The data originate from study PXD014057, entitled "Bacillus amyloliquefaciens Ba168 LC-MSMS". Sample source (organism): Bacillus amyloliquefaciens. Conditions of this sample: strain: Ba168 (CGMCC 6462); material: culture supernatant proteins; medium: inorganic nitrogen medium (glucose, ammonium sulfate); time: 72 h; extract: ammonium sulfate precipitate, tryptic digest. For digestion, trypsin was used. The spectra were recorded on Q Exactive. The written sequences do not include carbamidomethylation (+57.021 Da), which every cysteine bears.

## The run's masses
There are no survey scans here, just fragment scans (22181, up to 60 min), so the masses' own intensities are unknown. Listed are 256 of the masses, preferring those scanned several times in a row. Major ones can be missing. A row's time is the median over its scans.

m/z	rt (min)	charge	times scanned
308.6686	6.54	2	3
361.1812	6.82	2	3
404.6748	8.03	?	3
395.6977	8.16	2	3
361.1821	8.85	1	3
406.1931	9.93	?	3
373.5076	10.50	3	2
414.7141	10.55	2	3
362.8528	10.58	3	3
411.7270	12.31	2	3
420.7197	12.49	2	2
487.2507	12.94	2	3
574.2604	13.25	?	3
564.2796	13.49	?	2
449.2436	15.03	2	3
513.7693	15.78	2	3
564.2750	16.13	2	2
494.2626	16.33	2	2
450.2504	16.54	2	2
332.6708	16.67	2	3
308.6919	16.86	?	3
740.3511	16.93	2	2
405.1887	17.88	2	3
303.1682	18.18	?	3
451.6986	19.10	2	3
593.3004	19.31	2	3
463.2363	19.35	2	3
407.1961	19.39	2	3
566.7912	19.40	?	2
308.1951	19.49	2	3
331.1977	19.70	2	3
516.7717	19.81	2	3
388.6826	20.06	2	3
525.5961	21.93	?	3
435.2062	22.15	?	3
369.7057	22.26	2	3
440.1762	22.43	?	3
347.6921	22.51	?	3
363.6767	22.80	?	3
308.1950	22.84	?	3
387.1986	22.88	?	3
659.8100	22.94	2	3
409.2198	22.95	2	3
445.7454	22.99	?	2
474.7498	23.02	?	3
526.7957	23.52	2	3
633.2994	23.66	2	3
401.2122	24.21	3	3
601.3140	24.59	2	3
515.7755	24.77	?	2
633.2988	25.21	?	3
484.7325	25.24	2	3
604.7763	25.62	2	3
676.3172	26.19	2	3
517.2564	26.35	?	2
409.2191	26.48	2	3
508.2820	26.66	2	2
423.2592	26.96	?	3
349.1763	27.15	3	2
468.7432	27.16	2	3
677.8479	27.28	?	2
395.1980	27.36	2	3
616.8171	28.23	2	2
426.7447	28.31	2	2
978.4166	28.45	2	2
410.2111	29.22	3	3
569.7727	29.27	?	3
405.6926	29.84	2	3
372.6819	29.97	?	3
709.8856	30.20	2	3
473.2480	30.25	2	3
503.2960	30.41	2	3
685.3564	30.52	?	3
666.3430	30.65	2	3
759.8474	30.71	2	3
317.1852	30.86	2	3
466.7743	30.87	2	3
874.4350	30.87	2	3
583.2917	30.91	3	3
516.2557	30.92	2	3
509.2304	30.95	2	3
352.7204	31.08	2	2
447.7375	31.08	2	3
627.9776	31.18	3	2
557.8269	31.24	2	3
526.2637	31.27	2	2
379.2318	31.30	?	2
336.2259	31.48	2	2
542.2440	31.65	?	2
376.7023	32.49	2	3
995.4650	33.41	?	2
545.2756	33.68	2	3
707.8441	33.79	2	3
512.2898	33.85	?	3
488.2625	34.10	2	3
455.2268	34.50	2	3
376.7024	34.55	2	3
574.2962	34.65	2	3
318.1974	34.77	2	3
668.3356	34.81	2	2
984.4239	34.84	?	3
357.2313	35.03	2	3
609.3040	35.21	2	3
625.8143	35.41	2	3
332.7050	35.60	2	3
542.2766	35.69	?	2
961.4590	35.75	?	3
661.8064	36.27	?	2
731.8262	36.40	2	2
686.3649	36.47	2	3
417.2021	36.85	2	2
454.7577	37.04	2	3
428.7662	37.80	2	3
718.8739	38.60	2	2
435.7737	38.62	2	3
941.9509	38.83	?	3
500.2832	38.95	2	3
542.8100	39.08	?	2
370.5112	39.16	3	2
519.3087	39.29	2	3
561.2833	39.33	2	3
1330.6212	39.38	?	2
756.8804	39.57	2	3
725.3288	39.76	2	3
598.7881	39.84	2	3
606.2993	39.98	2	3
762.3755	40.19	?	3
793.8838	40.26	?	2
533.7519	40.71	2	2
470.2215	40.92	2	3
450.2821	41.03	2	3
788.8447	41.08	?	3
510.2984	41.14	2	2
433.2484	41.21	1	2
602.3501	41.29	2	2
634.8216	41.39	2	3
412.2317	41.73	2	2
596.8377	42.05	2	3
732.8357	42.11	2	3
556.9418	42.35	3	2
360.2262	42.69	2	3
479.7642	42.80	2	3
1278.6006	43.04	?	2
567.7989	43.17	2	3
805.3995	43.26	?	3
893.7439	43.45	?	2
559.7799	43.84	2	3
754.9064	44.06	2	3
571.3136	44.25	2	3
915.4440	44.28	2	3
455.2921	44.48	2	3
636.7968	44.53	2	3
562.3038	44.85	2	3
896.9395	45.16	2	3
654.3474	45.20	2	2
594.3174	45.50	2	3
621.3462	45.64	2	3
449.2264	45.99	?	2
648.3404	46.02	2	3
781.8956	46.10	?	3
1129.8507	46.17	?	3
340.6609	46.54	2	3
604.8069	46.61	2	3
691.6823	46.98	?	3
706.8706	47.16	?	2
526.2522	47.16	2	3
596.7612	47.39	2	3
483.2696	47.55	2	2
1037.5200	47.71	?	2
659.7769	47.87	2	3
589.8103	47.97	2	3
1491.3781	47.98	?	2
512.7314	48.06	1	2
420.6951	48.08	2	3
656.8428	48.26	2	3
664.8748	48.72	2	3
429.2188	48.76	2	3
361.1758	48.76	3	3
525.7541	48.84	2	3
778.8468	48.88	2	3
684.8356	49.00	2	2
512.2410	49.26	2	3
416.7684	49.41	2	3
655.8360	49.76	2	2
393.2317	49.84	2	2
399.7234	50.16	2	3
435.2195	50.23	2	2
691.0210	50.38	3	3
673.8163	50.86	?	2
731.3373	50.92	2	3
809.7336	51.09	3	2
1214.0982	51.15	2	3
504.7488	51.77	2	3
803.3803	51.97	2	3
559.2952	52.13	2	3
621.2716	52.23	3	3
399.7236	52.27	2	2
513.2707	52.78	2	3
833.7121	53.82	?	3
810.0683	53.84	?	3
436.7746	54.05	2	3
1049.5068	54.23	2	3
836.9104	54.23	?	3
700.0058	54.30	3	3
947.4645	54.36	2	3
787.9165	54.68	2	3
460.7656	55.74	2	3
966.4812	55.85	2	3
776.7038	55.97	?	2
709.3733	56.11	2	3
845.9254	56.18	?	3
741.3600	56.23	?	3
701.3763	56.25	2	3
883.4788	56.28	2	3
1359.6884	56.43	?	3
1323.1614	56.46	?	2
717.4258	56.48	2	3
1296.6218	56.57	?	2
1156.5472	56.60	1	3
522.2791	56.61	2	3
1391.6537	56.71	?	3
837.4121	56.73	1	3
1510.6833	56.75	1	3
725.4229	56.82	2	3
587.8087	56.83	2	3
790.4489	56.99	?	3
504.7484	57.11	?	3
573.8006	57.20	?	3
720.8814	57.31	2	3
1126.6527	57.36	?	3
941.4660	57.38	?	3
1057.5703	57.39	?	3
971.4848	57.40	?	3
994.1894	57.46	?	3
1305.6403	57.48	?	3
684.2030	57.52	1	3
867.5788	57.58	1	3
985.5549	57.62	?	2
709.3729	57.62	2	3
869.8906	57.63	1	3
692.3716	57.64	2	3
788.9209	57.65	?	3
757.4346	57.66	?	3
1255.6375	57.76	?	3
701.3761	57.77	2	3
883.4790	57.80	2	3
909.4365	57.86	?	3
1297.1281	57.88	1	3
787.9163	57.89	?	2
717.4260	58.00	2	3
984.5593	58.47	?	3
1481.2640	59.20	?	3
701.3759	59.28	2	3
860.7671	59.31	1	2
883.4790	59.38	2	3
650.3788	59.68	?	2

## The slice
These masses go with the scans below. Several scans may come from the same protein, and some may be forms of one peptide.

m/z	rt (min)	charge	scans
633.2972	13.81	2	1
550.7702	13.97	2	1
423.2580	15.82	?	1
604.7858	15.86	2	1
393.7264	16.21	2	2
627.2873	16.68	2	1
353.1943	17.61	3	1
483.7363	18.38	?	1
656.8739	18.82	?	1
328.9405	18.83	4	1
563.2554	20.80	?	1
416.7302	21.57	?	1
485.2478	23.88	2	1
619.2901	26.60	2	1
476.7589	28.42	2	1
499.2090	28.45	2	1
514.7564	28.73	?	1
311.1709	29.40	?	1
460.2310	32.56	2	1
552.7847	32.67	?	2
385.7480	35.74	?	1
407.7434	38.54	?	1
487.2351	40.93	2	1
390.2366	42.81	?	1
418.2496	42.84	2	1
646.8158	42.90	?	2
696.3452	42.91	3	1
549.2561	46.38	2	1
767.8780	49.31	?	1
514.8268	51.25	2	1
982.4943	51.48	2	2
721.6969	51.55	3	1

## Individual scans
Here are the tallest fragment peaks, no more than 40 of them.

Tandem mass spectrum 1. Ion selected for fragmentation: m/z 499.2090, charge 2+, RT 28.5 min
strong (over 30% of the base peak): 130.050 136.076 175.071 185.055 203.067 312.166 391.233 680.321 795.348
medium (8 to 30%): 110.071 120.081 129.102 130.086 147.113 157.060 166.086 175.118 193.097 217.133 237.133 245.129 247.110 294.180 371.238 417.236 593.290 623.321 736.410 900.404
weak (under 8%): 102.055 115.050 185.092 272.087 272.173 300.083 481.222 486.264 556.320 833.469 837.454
Peaks accounted for: 120.081 immonium F | 129.102 y1-18 | 130.086 y1-17 | 147.113 y1 | 175.071 a2 | 185.055 b2-18 | 203.067 b2 | 217.133 int. PF-28 | 245.129 int. PF | 294.180 y2 | 300.083 b3-18 | 391.233 y3 | 593.290 y5 | 680.321 y6 | 795.348 y7
Putative peptide: DSDSSDPFK (99%)

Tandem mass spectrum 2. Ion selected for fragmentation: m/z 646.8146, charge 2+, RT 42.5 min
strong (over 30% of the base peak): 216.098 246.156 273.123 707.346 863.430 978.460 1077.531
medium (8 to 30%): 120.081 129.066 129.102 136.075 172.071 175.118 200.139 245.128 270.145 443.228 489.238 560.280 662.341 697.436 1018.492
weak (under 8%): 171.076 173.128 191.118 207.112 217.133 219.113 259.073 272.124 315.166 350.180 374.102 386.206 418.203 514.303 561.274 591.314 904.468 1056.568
Peaks accounted for: 120.081 immonium F | 129.066 int. AG | 175.118 y1 | 191.118 int. FA-28 | 216.098 b2 | 219.113 int. FA | 246.156 y2 | 272.124 int. VDG | 315.166 b3 | 418.203 y4 | 489.238 y5 | 560.280 y6 | 707.346 y7 | 863.430 y9 | 978.460 y10 | 1077.531 y11
Putative peptide: TNVDGVFAAGDAR (99%)

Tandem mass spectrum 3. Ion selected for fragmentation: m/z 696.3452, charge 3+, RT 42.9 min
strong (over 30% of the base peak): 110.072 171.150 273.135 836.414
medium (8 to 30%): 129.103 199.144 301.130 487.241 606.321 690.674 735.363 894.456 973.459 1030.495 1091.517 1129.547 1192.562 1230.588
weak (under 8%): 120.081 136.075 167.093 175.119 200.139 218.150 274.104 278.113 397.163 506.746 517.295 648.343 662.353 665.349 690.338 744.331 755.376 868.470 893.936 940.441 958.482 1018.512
Peaks accounted for: 110.072 immonium H | 136.075 immonium Y | 175.119 y1 | 273.135 a2 | 278.113 int. YN | 301.130 b2 | 397.163 b3-18 | 487.241 y9^2 | 506.746 y10-18^2 | 606.321 y6 | 690.338 parent-18^3 | 690.674 parent-17^3 | 735.363 y7 | 744.331 b6 | 836.414 y8 | 893.936 y17^2 | 940.441 b8-18 | 958.482 b8 | 973.459 y9 | 1030.495 y10 | 1129.547 y11 | 1230.588 y12
Putative peptide: HYNIESITVGHTETSGVSR (99%)

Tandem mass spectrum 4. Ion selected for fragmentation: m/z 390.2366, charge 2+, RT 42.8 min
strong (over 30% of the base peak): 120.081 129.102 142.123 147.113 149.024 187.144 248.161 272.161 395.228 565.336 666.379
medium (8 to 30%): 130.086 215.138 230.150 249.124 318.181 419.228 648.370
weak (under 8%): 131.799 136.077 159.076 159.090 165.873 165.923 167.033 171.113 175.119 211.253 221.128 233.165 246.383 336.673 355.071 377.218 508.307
Peaks accounted for: 120.081 immonium F | 129.102 y1-18 | 130.086 y1-17 | 147.113 y1 | 159.076 int. TG | 171.113 int. GL | 187.144 a2 | 215.138 b2 | 221.128 int. FT-28 | 230.150 y2-18 | 248.161 y2 | 249.124 int. FT | 272.161 b3 | 318.181 int. GLF | 377.218 y3-18 | 395.228 y3 | 419.228 int. TGLF | 508.307 y4 | 565.336 y5 | 648.370 y6-18 | 666.379 y6
Putative peptide: ITGLFTK (99%)

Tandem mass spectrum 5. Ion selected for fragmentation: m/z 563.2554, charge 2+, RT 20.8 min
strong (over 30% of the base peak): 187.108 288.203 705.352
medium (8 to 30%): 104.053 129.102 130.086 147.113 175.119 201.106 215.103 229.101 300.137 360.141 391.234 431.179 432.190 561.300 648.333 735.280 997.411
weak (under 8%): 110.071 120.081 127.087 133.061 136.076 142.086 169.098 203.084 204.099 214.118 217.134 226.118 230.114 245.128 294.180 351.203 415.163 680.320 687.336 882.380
Against scan 1, the neutral mass is about 128.09 Da heavier. Recurring here: scan 1's y1, y2, y3 and y6.
Peaks accounted for: 120.081 immonium F | 129.102 y1-18 | 130.086 y1-17 | 147.113 y1 | 226.118 b2-18 | 294.180 y2 | 391.234 y3 | 680.320 y6 | 735.280 b7 | 882.380 y8 | 997.411 y9
Putative peptide: KDSDSSDPFK (99%)

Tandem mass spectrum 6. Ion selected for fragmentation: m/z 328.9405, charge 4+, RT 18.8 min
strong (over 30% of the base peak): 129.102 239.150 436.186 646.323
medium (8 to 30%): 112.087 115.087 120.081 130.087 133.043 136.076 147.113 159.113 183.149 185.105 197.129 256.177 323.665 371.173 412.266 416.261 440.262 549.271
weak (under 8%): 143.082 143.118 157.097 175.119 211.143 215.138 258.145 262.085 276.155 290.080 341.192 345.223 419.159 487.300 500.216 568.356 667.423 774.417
Peaks accounted for: 112.087 immonium R-17 | 120.081 b2-17^2 | 129.102 y1-18 | 130.087 y1-17 | 133.043 immonium C(cam) | 147.113 y1 | 183.149 int. PI-28 | 211.143 int. PI | 239.150 b2-17 | 256.177 b2 | 258.145 y2-18 | 262.085 int. CE-28 | 276.155 y2 | 290.080 int. CE | 323.665 y5^2 | 341.192 int. RPS | 371.173 int. PIC | 412.266 a4 | 419.159 y3-17 | 436.186 y3 | 440.262 b4 | 500.216 int. PICE | 549.271 y4 | 646.323 y5 | 667.423 b6 | 774.417 y6
Putative peptide: VRPSVKPICEK (99%)

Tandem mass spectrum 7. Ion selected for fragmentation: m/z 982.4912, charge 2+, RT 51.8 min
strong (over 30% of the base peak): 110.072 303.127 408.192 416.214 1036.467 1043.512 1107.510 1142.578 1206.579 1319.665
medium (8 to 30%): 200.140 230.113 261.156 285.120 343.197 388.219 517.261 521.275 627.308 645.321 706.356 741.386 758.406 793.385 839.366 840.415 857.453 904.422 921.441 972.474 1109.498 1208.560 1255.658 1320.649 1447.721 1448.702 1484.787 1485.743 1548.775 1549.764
Peaks accounted for: 230.113 int. TQ | 261.156 y2 | 285.120 b3-18 | 303.127 b3 | 343.197 int. ITQ | 388.219 a4 | 408.192 y3 | 416.214 b4 | 517.261 b5 | 521.275 y4 | 627.308 b6-18 | 645.321 b6 | 706.356 y6 | 741.386 b7-17 | 758.406 b7 | 793.385 y7 | 857.453 y8-64 | 904.422 y8-17 | 921.441 y8 | 972.474 y9-64 | 1036.467 y9 | 1043.512 y10-64 | 1107.510 y10 | 1142.578 y11-64 | 1206.579 y11 | 1255.658 y12-64 | 1319.665 y12 | 1447.721 y13 | 1548.775 y14
Putative peptide: TSNITQLVADQSGQIM[Oxidation]NK (99%)

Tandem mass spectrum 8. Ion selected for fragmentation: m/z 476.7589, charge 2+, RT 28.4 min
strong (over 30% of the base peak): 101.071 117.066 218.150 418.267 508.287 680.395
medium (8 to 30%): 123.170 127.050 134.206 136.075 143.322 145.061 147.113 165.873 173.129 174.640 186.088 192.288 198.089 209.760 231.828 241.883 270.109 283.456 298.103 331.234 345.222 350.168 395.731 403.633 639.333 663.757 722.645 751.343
Peaks accounted for: 101.071 immonium Q | 117.066 a2 | 127.050 b2-18 | 136.075 immonium Y | 145.061 b2 | 147.113 y1 | 218.150 y2 | 331.234 y3 | 350.168 int. YVS | 395.731 y7-18^2 | 418.267 y4 | 680.395 y6
Putative peptide: GSQYVSIAK (99%)

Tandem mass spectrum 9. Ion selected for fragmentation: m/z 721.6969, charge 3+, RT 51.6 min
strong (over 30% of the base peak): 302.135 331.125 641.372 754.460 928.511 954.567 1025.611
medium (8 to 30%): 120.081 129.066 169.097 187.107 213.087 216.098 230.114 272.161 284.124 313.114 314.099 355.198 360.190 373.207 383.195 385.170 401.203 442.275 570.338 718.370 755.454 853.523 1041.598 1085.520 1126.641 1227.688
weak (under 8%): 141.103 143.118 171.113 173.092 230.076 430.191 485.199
Peaks accounted for: none
Putative peptide: none found

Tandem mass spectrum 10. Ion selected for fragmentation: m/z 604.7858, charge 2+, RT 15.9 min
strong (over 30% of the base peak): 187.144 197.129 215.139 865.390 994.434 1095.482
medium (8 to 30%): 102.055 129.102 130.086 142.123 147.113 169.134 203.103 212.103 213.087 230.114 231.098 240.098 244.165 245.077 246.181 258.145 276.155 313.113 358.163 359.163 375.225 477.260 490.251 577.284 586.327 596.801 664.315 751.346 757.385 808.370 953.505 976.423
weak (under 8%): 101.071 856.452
Peaks accounted for: 102.055 immonium E | 129.102 y1-18 | 130.086 y1-17 | 147.113 y1 | 187.144 a2 | 197.129 b2-18 | 203.103 int. TE-28 | 213.087 int. TE-18 | 215.139 b2 | 231.098 int. TE | 258.145 y2-18 | 276.155 y2 | 375.225 y3 | 490.251 y4 | 577.284 y5 | 664.315 y6 | 751.346 y7 | 808.370 y8 | 865.390 y9 | 976.423 y10-18 | 994.434 y10 | 1095.482 y11
Putative peptide: ITEGGSSSDVEK (99%)

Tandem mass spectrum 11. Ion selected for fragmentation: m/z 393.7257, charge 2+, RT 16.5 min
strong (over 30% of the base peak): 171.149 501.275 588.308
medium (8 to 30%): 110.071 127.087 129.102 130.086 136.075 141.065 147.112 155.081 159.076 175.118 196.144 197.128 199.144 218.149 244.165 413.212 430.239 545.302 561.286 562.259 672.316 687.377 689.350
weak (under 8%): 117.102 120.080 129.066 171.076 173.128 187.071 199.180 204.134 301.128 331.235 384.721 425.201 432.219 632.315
Peaks accounted for: 141.065 int. SA-18 | 159.076 int. SA | 171.149 a2 | 175.118 y1 | 199.144 b2 | 384.721 parent-18^2 | 413.212 y4-17 | 430.239 y4 | 501.275 y5 | 588.308 y6 | 687.377 y7
Putative peptide: VVSAPSAR (90%)

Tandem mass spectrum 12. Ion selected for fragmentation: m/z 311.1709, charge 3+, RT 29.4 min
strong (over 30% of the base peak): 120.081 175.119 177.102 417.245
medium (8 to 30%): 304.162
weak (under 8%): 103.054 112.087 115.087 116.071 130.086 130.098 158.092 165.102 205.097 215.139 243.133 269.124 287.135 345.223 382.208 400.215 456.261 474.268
Peaks accounted for: 112.087 immonium R-17 | 158.092 b2^2 | 175.119 y1 | 287.135 y2-17 | 304.162 y2 | 400.215 y3-17 | 417.245 y3
Putative peptide: WKEALER (65%)

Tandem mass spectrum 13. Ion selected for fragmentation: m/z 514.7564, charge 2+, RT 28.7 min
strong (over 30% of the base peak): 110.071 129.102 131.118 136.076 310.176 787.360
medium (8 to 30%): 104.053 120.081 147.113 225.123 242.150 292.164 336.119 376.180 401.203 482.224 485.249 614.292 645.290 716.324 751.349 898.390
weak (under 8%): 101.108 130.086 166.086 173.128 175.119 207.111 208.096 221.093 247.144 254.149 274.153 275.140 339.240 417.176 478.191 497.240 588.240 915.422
Peaks accounted for: 101.108 immonium K | 129.102 y1-18 | 130.086 y1-17 | 136.076 immonium Y | 147.113 y1 | 221.093 int. YG | 225.123 b2-17 | 242.150 b2 | 292.164 y2-18 | 310.176 y2 | 336.119 int. YGD | 482.224 y4 | 645.290 y5 | 716.324 y6 | 787.360 y7 | 898.390 y8-17 | 915.422 y8
Putative peptide: IQAAYGDYK (99%)

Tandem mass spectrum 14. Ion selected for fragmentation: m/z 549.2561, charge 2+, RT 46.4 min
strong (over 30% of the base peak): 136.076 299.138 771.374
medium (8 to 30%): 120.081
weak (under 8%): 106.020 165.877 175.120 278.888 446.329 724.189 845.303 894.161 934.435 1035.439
Peaks accounted for: 120.081 immonium F | 136.076 immonium Y | 175.120 y1 | 299.138 a2 | 771.374 y7 | 934.435 y8
Putative peptide: YYGYTGAFR (75%)

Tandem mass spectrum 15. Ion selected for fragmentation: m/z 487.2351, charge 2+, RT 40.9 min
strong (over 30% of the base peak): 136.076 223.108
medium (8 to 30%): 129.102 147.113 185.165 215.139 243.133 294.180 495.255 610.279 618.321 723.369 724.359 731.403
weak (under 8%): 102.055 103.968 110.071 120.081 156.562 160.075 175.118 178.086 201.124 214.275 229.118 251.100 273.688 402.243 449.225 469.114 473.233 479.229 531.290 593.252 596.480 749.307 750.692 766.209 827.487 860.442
Peaks accounted for: 120.081 immonium F | 129.102 y1-18 | 136.076 immonium Y | 147.113 y1 | 201.124 int. LD-28 | 223.108 a2 | 229.118 int. LD | 251.100 b2 | 294.180 y2 | 495.255 y4 | 593.252 y5-17 | 610.279 y5 | 723.369 y6
Putative peptide: SYLDSNFK (99%)

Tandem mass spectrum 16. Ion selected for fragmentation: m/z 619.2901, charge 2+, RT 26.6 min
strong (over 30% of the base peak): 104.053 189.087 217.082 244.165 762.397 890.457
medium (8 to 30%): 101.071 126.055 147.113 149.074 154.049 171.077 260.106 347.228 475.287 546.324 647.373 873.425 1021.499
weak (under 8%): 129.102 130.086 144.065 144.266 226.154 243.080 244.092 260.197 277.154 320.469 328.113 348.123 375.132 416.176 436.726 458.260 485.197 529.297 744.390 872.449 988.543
Peaks accounted for: 101.071 immonium Q | 104.053 immonium M | 129.102 y1-18 | 130.086 y1-17 | 147.113 y1 | 189.087 a2 | 217.082 b2 | 244.092 int. QD | 260.106 int. MQ | 260.197 y2 | 347.228 y3 | 348.123 b3 | 375.132 int. MQD | 416.176 int. QDTA | 436.726 y8-18^2 | 458.260 y4-17 | 475.287 y4 | 529.297 y5-17 | 546.324 y5 | 647.373 y6 | 744.390 y7-18 | 762.397 y7 | 872.449 y8-18 | 873.425 y8-17 | 890.457 y8 | 1021.499 y9
Putative peptide: SEMQDTAQSIK (99%)

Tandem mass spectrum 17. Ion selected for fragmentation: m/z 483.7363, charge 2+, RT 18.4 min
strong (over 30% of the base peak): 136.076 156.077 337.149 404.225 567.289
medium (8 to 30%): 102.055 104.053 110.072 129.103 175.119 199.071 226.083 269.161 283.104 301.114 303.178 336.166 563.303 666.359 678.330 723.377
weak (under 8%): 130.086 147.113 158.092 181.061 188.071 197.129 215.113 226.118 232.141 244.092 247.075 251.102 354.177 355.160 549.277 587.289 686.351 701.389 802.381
Peaks accounted for: 102.055 a1 | 136.076 immonium Y | 158.092 y1-17 | 175.119 y1 | 215.113 y2-17 | 226.083 b2-18 | 232.141 y2 | 244.092 b2 | 283.104 b3-18 | 301.114 b3 | 303.178 y3 | 404.225 y4 | 549.277 y5-18 | 567.289 y5 | 666.359 y6 | 723.377 y7
Putative peptide: ENGVYTAGR (99%)

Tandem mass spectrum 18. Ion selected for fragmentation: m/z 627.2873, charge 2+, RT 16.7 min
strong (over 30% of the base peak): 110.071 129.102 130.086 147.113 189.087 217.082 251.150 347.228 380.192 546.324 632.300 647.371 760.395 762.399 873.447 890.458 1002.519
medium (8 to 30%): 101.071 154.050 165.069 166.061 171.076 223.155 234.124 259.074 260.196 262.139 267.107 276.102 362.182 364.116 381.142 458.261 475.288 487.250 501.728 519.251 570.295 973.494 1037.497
Relative to scan 16, the neutral mass is about 15.99 Da heavier. Recurring here: scan 16's y1, y2, y3, y4, y5, y6, y7 and y8. Shifted by that mass: scan 16's b3 to 364.116, y9 to 1037.497.
Peaks accounted for: 101.071 immonium Q | 129.102 y1-18 | 130.086 y1-17 | 147.113 y1 | 189.087 a2 | 217.082 b2 | 260.196 y2 | 276.102 int. M[Oxidation]Q | 347.228 y3 | 364.116 b3 | 458.261 y4-17 | 475.288 y4 | 487.250 y9-64^2 | 519.251 y9^2 | 546.324 y5 | 647.371 y6 | 762.399 y7 | 890.458 y8 | 973.494 y9-64 | 1037.497 y9
Putative peptide: SEM[Oxidation]QDTAQSIK (99%)
Apparently also in the isolation window: LHELKPSEGSR (2+), giving 251.150 b2 | 380.192 b3 | 632.300 y6 | 760.395 y7 | 1002.519 y9

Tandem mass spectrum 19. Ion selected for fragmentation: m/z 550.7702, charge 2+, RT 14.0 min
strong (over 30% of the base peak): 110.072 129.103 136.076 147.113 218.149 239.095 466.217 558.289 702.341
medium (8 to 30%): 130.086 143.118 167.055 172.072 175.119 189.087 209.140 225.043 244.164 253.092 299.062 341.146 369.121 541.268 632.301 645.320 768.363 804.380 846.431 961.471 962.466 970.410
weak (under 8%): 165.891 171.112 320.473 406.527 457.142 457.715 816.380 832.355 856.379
Peaks accounted for: 129.103 y1-18 | 130.086 y1-17 | 143.118 a2 | 147.113 y1 | 171.112 b2 | 218.149 y2 | 341.146 int. PQD | 558.289 y5 | 645.320 y6 | 702.341 y7 | 768.363 b8 | 816.380 y8
Putative peptide: LGNNGSPQDAK (99%)

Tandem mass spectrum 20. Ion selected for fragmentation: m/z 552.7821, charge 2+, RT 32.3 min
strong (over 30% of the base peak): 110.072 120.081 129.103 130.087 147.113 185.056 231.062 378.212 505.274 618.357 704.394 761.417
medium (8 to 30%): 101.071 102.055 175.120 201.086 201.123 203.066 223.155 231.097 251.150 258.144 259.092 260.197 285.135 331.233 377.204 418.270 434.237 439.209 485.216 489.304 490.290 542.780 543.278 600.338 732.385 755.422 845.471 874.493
Peaks accounted for: 101.071 immonium Q | 129.103 y1-18 | 130.087 y1-17 | 147.113 y1 | 203.066 a2 | 231.062 b2 | 258.144 int. LGS | 260.197 y2 | 331.233 y3 | 418.270 y4 | 489.304 y5 | 600.338 y6-17 | 704.394 y7 | 761.417 y8 | 874.493 y9
Putative peptide: DDLGSQASALK (99%)

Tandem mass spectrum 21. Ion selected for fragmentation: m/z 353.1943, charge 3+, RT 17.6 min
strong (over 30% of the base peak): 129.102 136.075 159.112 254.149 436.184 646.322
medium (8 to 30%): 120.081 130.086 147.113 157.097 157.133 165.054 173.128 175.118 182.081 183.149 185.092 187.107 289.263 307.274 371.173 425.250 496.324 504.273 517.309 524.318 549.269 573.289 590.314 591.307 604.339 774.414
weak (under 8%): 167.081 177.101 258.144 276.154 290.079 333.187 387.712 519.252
Against scan 6, the neutral mass is about 255.17 Da lighter. The peaks in common include scan 6's y1, y2, y3, y4, y5 and y6. Moved by the same mass: that scan's b4 to 185.092 (b2 here).
Peaks accounted for: 129.102 y1-18 | 130.086 y1-17 | 147.113 y1 | 157.097 a2 | 167.081 b2-18 | 185.092 b2 | 258.144 y2-18 | 276.154 y2 | 371.173 int. PIC | 387.712 y6^2 | 436.184 y3 | 549.269 y4 | 646.322 y5 | 774.414 y6
Putative peptide: PSVKPICEK (99%)

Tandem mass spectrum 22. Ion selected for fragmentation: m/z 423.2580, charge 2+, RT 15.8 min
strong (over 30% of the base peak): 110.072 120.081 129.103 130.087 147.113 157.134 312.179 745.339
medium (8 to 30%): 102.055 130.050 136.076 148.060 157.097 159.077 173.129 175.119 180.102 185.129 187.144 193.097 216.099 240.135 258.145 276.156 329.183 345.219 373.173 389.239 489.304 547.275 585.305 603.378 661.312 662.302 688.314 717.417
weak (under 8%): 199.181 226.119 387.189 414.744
Peaks accounted for: 102.055 immonium E | 129.103 y1-18 | 130.087 y1-17 | 147.113 y1 | 240.135 b2-17 | 258.145 y2-18 | 276.156 y2 | 414.744 parent-17^2 | 717.417 y6
Putative peptide: KQLLSEK (30%)

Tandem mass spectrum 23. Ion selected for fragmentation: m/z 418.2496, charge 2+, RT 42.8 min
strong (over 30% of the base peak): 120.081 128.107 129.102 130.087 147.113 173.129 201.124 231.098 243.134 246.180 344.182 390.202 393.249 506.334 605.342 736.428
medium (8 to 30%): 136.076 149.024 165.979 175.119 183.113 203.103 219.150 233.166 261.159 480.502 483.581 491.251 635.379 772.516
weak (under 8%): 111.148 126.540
Peaks accounted for: 120.081 immonium F | 129.102 y1-18 | 130.087 y1-17 | 147.113 y1 | 173.129 a2 | 183.113 b2-18 | 201.124 b2 | 203.103 int. TE-28 | 231.098 int. TE | 233.166 int. LF-28 | 243.134 int. EL | 246.180 y2 | 261.159 int. LF | 344.182 int. TEL | 390.202 int. ELF | 393.249 y3 | 491.251 int. TELF | 506.334 y4 | 635.379 y5 | 736.428 y6
Putative peptide: VTELFVK (99%)

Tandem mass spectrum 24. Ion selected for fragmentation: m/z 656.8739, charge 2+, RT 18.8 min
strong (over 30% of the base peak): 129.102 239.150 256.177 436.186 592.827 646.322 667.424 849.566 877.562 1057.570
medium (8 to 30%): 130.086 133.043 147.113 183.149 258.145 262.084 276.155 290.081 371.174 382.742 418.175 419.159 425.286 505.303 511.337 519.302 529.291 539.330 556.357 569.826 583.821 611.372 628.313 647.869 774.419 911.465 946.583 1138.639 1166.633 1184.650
Same neutral mass as scan 6, at another charge and at about the same time. The peaks in common include that scan's b2, b6, y1, y2, y3, y5 and y6.
Peaks accounted for: 129.102 y1-18 | 130.086 y1-17 | 133.043 immonium C(cam) | 147.113 y1 | 239.150 b2-17 | 256.177 b2 | 258.145 y2-18 | 262.084 int. CE-28 | 276.155 y2 | 290.081 int. CE | 371.174 int. PIC | 382.742 b7^2 | 418.175 y3-18 | 419.159 y3-17 | 436.186 y3 | 511.337 a5 | 519.302 b9^2 | 529.291 y9^2 | 539.330 b5 | 583.821 b10^2 | 628.313 y5-18 | 646.322 y5 | 647.869 parent-18^2 | 667.424 b6 | 774.419 y6 | 849.566 a8 | 877.562 b8 | 1057.570 y9 | 1138.639 a10 | 1166.633 b10
Putative peptide: VRPSVKPICEK (99%)

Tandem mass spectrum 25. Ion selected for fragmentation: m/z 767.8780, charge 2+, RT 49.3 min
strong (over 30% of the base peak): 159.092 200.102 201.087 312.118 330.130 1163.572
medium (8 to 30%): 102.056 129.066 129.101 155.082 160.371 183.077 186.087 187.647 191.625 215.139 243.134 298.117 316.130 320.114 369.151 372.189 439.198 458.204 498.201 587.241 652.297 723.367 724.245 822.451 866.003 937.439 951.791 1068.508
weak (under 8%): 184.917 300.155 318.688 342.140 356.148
Peaks accounted for: 102.056 immonium E | 129.066 b2 | 200.102 b3 | 372.189 b5 | 723.367 y7 | 822.451 y8 | 1163.572 y11
Putative peptide: AGAATPEDVGAYVASR (90%)

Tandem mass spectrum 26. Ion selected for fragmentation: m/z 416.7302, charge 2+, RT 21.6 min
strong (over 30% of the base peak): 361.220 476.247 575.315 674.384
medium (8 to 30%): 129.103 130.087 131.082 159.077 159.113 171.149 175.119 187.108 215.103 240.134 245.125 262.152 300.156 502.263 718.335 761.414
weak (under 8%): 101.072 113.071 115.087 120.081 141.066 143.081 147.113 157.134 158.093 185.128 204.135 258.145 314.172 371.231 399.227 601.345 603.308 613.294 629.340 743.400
Peaks accounted for: 131.082 a2 | 141.066 b2-18 | 158.093 y1-17 | 159.077 b2 | 159.113 int. SV-28 | 175.119 y1 | 187.108 int. SV | 215.103 int. VD | 240.134 b3-18 | 245.125 y2-17 | 258.145 b3 | 262.152 y2 | 314.172 int. VVD | 361.220 y3 | 476.247 y4 | 575.315 y5 | 674.384 y6 | 743.400 y7-18 | 761.414 y7
Putative peptide: ASVVDVSR (99%)

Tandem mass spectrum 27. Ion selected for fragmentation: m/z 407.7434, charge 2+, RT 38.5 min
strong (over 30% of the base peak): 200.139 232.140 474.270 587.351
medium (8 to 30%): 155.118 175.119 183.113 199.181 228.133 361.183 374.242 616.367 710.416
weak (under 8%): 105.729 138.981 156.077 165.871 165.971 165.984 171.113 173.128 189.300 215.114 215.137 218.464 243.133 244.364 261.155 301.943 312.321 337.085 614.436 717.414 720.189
Peaks accounted for: 175.119 y1 | 200.139 a2 | 215.114 y2-17 | 215.137 int. IE-28 | 228.133 b2 | 232.140 y2 | 243.133 int. IE | 361.183 y3 | 474.270 y4 | 587.351 y5
Putative peptide: NLLIEGR (99%)

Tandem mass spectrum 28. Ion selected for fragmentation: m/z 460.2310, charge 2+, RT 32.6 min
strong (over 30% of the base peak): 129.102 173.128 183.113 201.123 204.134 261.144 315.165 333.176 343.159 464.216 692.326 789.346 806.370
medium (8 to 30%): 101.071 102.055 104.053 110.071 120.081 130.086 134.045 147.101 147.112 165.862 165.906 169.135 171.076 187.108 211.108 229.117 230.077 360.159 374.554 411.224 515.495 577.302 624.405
Peaks accounted for: 102.055 immonium E | 104.053 immonium M | 129.102 y1-18 | 130.086 y1-17 | 147.112 y1 | 187.108 y2-17 | 201.123 int. DL-28 | 204.134 y2 | 211.108 b2-17 | 229.117 int. DL | 230.077 int. ND | 315.165 a3 | 333.176 y3 | 343.159 b3 | 360.159 int. DLM | 464.216 y4 | 577.302 y5 | 692.326 y6 | 789.346 y7-17 | 806.370 y7
Putative peptide: LNDLMEGK (99%)

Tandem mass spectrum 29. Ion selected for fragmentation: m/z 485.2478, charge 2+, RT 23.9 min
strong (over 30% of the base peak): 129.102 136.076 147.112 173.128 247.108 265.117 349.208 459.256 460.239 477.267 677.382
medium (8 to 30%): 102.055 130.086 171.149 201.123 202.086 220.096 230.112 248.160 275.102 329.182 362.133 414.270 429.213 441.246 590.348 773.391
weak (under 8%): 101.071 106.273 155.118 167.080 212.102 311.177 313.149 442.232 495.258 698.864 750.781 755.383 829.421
Peaks accounted for: 101.071 immonium Q | 102.055 a1 | 129.102 y1-18 | 130.086 y1-17 | 136.076 immonium Y | 147.112 y1 | 173.128 int. SI-28 | 201.123 int. SI | 212.102 int. QT-18 | 230.112 int. QT | 248.160 y2 | 265.117 a2 | 275.102 b2-18 | 329.182 int. SIQ | 349.208 y3 | 362.133 b3-18 | 459.256 y4-18 | 460.239 y4-17 | 477.267 y4 | 590.348 y5 | 677.382 y6
Putative peptide: EYSIQTTK (99%)

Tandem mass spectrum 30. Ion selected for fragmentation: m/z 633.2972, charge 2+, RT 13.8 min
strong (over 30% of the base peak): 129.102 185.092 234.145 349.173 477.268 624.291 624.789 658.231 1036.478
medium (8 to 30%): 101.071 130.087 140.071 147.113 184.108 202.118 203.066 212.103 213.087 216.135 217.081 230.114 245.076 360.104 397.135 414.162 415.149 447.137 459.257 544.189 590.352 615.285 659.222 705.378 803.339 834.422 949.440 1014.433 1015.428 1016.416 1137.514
Peaks accounted for: 101.071 a1 | 129.102 y1-18 | 130.087 y1-17 | 147.113 y1 | 202.118 a2 | 203.066 int. SD | 212.103 b2-18 | 213.087 b2-17 | 216.135 y2-18 | 217.081 int. DE-28 | 230.114 b2 | 234.145 y2 | 245.076 int. DE | 349.173 y3 | 360.104 int. DED | 414.162 b4-18 | 415.149 b4-17 | 447.137 int. SDED | 459.257 y4-18 | 477.268 y4 | 544.189 b5-17 | 590.352 y5 | 624.291 parent-18^2 | 624.789 parent-17^2 | 658.231 b6-18 | 659.222 b6-17 | 705.378 y6 | 834.422 y7 | 949.440 y8 | 1014.433 b9-18 | 1015.428 b9-17 | 1036.478 y9 | 1137.514 y10
Putative peptide: QTSDEDIKDSK (99%)

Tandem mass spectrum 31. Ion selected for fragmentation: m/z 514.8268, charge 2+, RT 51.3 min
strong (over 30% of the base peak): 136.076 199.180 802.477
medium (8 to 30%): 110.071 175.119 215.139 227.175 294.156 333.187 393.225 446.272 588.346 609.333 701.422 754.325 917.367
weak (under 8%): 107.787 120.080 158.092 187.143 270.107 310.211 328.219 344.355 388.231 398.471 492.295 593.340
Peaks accounted for: 158.092 y1-17 | 175.119 y1 | 187.143 int. IT-28 | 199.180 a2 | 215.139 int. IT | 227.175 b2 | 310.211 b3-18 | 328.219 b3 | 388.231 y3 | 393.225 y7-17^2 | 588.346 y5 | 701.422 y6 | 802.477 y7
Putative peptide: IITLTVVNR (99%)

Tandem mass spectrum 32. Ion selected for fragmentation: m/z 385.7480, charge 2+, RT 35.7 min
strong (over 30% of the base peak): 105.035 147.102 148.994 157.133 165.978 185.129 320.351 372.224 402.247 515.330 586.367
Peaks accounted for: 157.133 a2 | 185.129 b2 | 402.247 y4 | 515.330 y5 | 586.367 y6
Putative peptide: LAALAGVR (90%)

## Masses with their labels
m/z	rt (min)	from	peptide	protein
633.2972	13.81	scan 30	QTSDEDIKDSK	YrrS family protein (A0AAP3YCI8)
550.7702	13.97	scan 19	LGNNGSPQDAK	YrrS family protein (A0AAP3YCI8)
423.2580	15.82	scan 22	KQLLSEK (only a guess)	-
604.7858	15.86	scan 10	ITEGGSSSDVEK	YrrS family protein (A0AAP3YCI8)
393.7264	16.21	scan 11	VVSAPSAR	Acetolactate synthase small subunit (A0AAP7N590)
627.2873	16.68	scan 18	SEM[Oxidation]QDTAQSIK	YtxH domain-containing protein (A0A9Q3LF26)
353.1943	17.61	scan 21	PSVKPICEK	rpmJ
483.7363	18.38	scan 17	ENGVYTAGR	nitrate reductase (quinone) (A0AAP4DHL4)
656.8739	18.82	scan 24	VRPSVKPICEK	rpmJ
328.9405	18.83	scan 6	VRPSVKPICEK	rpmJ
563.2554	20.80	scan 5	KDSDSSDPFK	YrrS family protein (A0AAP3YCI8)
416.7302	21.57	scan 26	ASVVDVSR	Acetolactate synthase small subunit (A0AAP7N590)
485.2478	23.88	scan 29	EYSIQTTK	Glutamate synthase (A0AAP7N800)
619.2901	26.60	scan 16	SEMQDTAQSIK	YtxH domain-containing protein (A0A9Q3LF26)
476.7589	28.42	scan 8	GSQYVSIAK	YtxH domain-containing protein (A0A9Q3LF26)
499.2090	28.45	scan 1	DSDSSDPFK	YrrS family protein (A0AAP3YCI8)
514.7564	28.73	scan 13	IQAAYGDYK	Glutamate synthase (A0AAP7N800)
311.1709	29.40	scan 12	WKEALER (uncertain)	Glutamate synthase (A0AAP7N800), if the peptide is right
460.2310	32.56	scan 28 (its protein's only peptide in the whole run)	LNDLMEGK	YugN family protein (A0AAP3YDR7) (rests on one peptide)
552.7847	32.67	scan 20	DDLGSQASALK	YtxH domain-containing protein (A0A9Q3LF26)
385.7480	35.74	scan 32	LAALAGVR	DUF1694 domain-containing protein (A0A9Q3QIY2)
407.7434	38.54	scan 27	NLLIEGR	Glutamate synthase (A0AAP7N800)
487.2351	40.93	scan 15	SYLDSNFK	Glutamate synthase (A0AAP7N800)
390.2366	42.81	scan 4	ITGLFTK	Acetolactate synthase small subunit (A0AAP7N590)
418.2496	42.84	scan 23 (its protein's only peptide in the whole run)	VTELFVK	pdxT (rests on one peptide)
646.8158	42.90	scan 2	TNVDGVFAAGDAR	Glutamate synthase (A0AAP7N800)
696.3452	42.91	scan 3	HYNIESITVGHTETSGVSR	Acetolactate synthase small subunit (A0AAP7N590)
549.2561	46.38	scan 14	YYGYTGAFR (uncertain)	TF of Bos taurus, a contaminant, if the peptide is right
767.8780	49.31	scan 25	AGAATPEDVGAYVASR	nitrate reductase (quinone) (A0AAP4DHL4)
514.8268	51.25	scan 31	IITLTVVNR	Acetolactate synthase small subunit (A0AAP7N590)
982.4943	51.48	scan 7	TSNITQLVADQSGQIM[Oxidation]NK	YtxH domain-containing protein (A0A9Q3LF26)
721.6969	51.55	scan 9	unknown	-

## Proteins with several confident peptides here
- Scans 1, 5, 10, 19 and 30: 5 peptides of YrrS family protein (PV946_03150, A0AAP3YCI8). These scans cover residues 68-78, 119-128, 132-143 and 195-205 of its 238 residues.
- Scans 2, 13, 15, 27 and 29: 5 peptides of Glutamate synthase (BKP66_15210, A0AAP7N800). These scans cover residues 252-258, 276-283, 364-371 and 441-462 of its 493 residues. Scan 12 may belong here too.
- Scans 3, 4, 11, 26 and 31: 5 peptides of Acetolactate synthase small subunit (BKP66_11985, A0AAP7N590). These scans cover residues 4-12, 19-25, 27-45, 92-99 and 111-118 of its 172 residues.
- Scans 6, 21 and 24: 2 peptides of Large ribosomal subunit protein bL36 (rpmJ, A0A0D7XGI5). These scans cover residues 3-13 of its 37 residues.
- Scans 7, 8, 16, 18 and 20: 4 peptides of YtxH domain-containing protein (PV946_04490, A0A9Q3LF26). These scans cover residues 39-49, 63-71, 74-91 and 112-122 of its 137 residues.
- Scans 17 and 25: 2 peptides of nitrate reductase (quinone) (PV946_06745, A0AAP4DHL4). These scans cover residues 350-358 and 666-681 of its 1228 residues.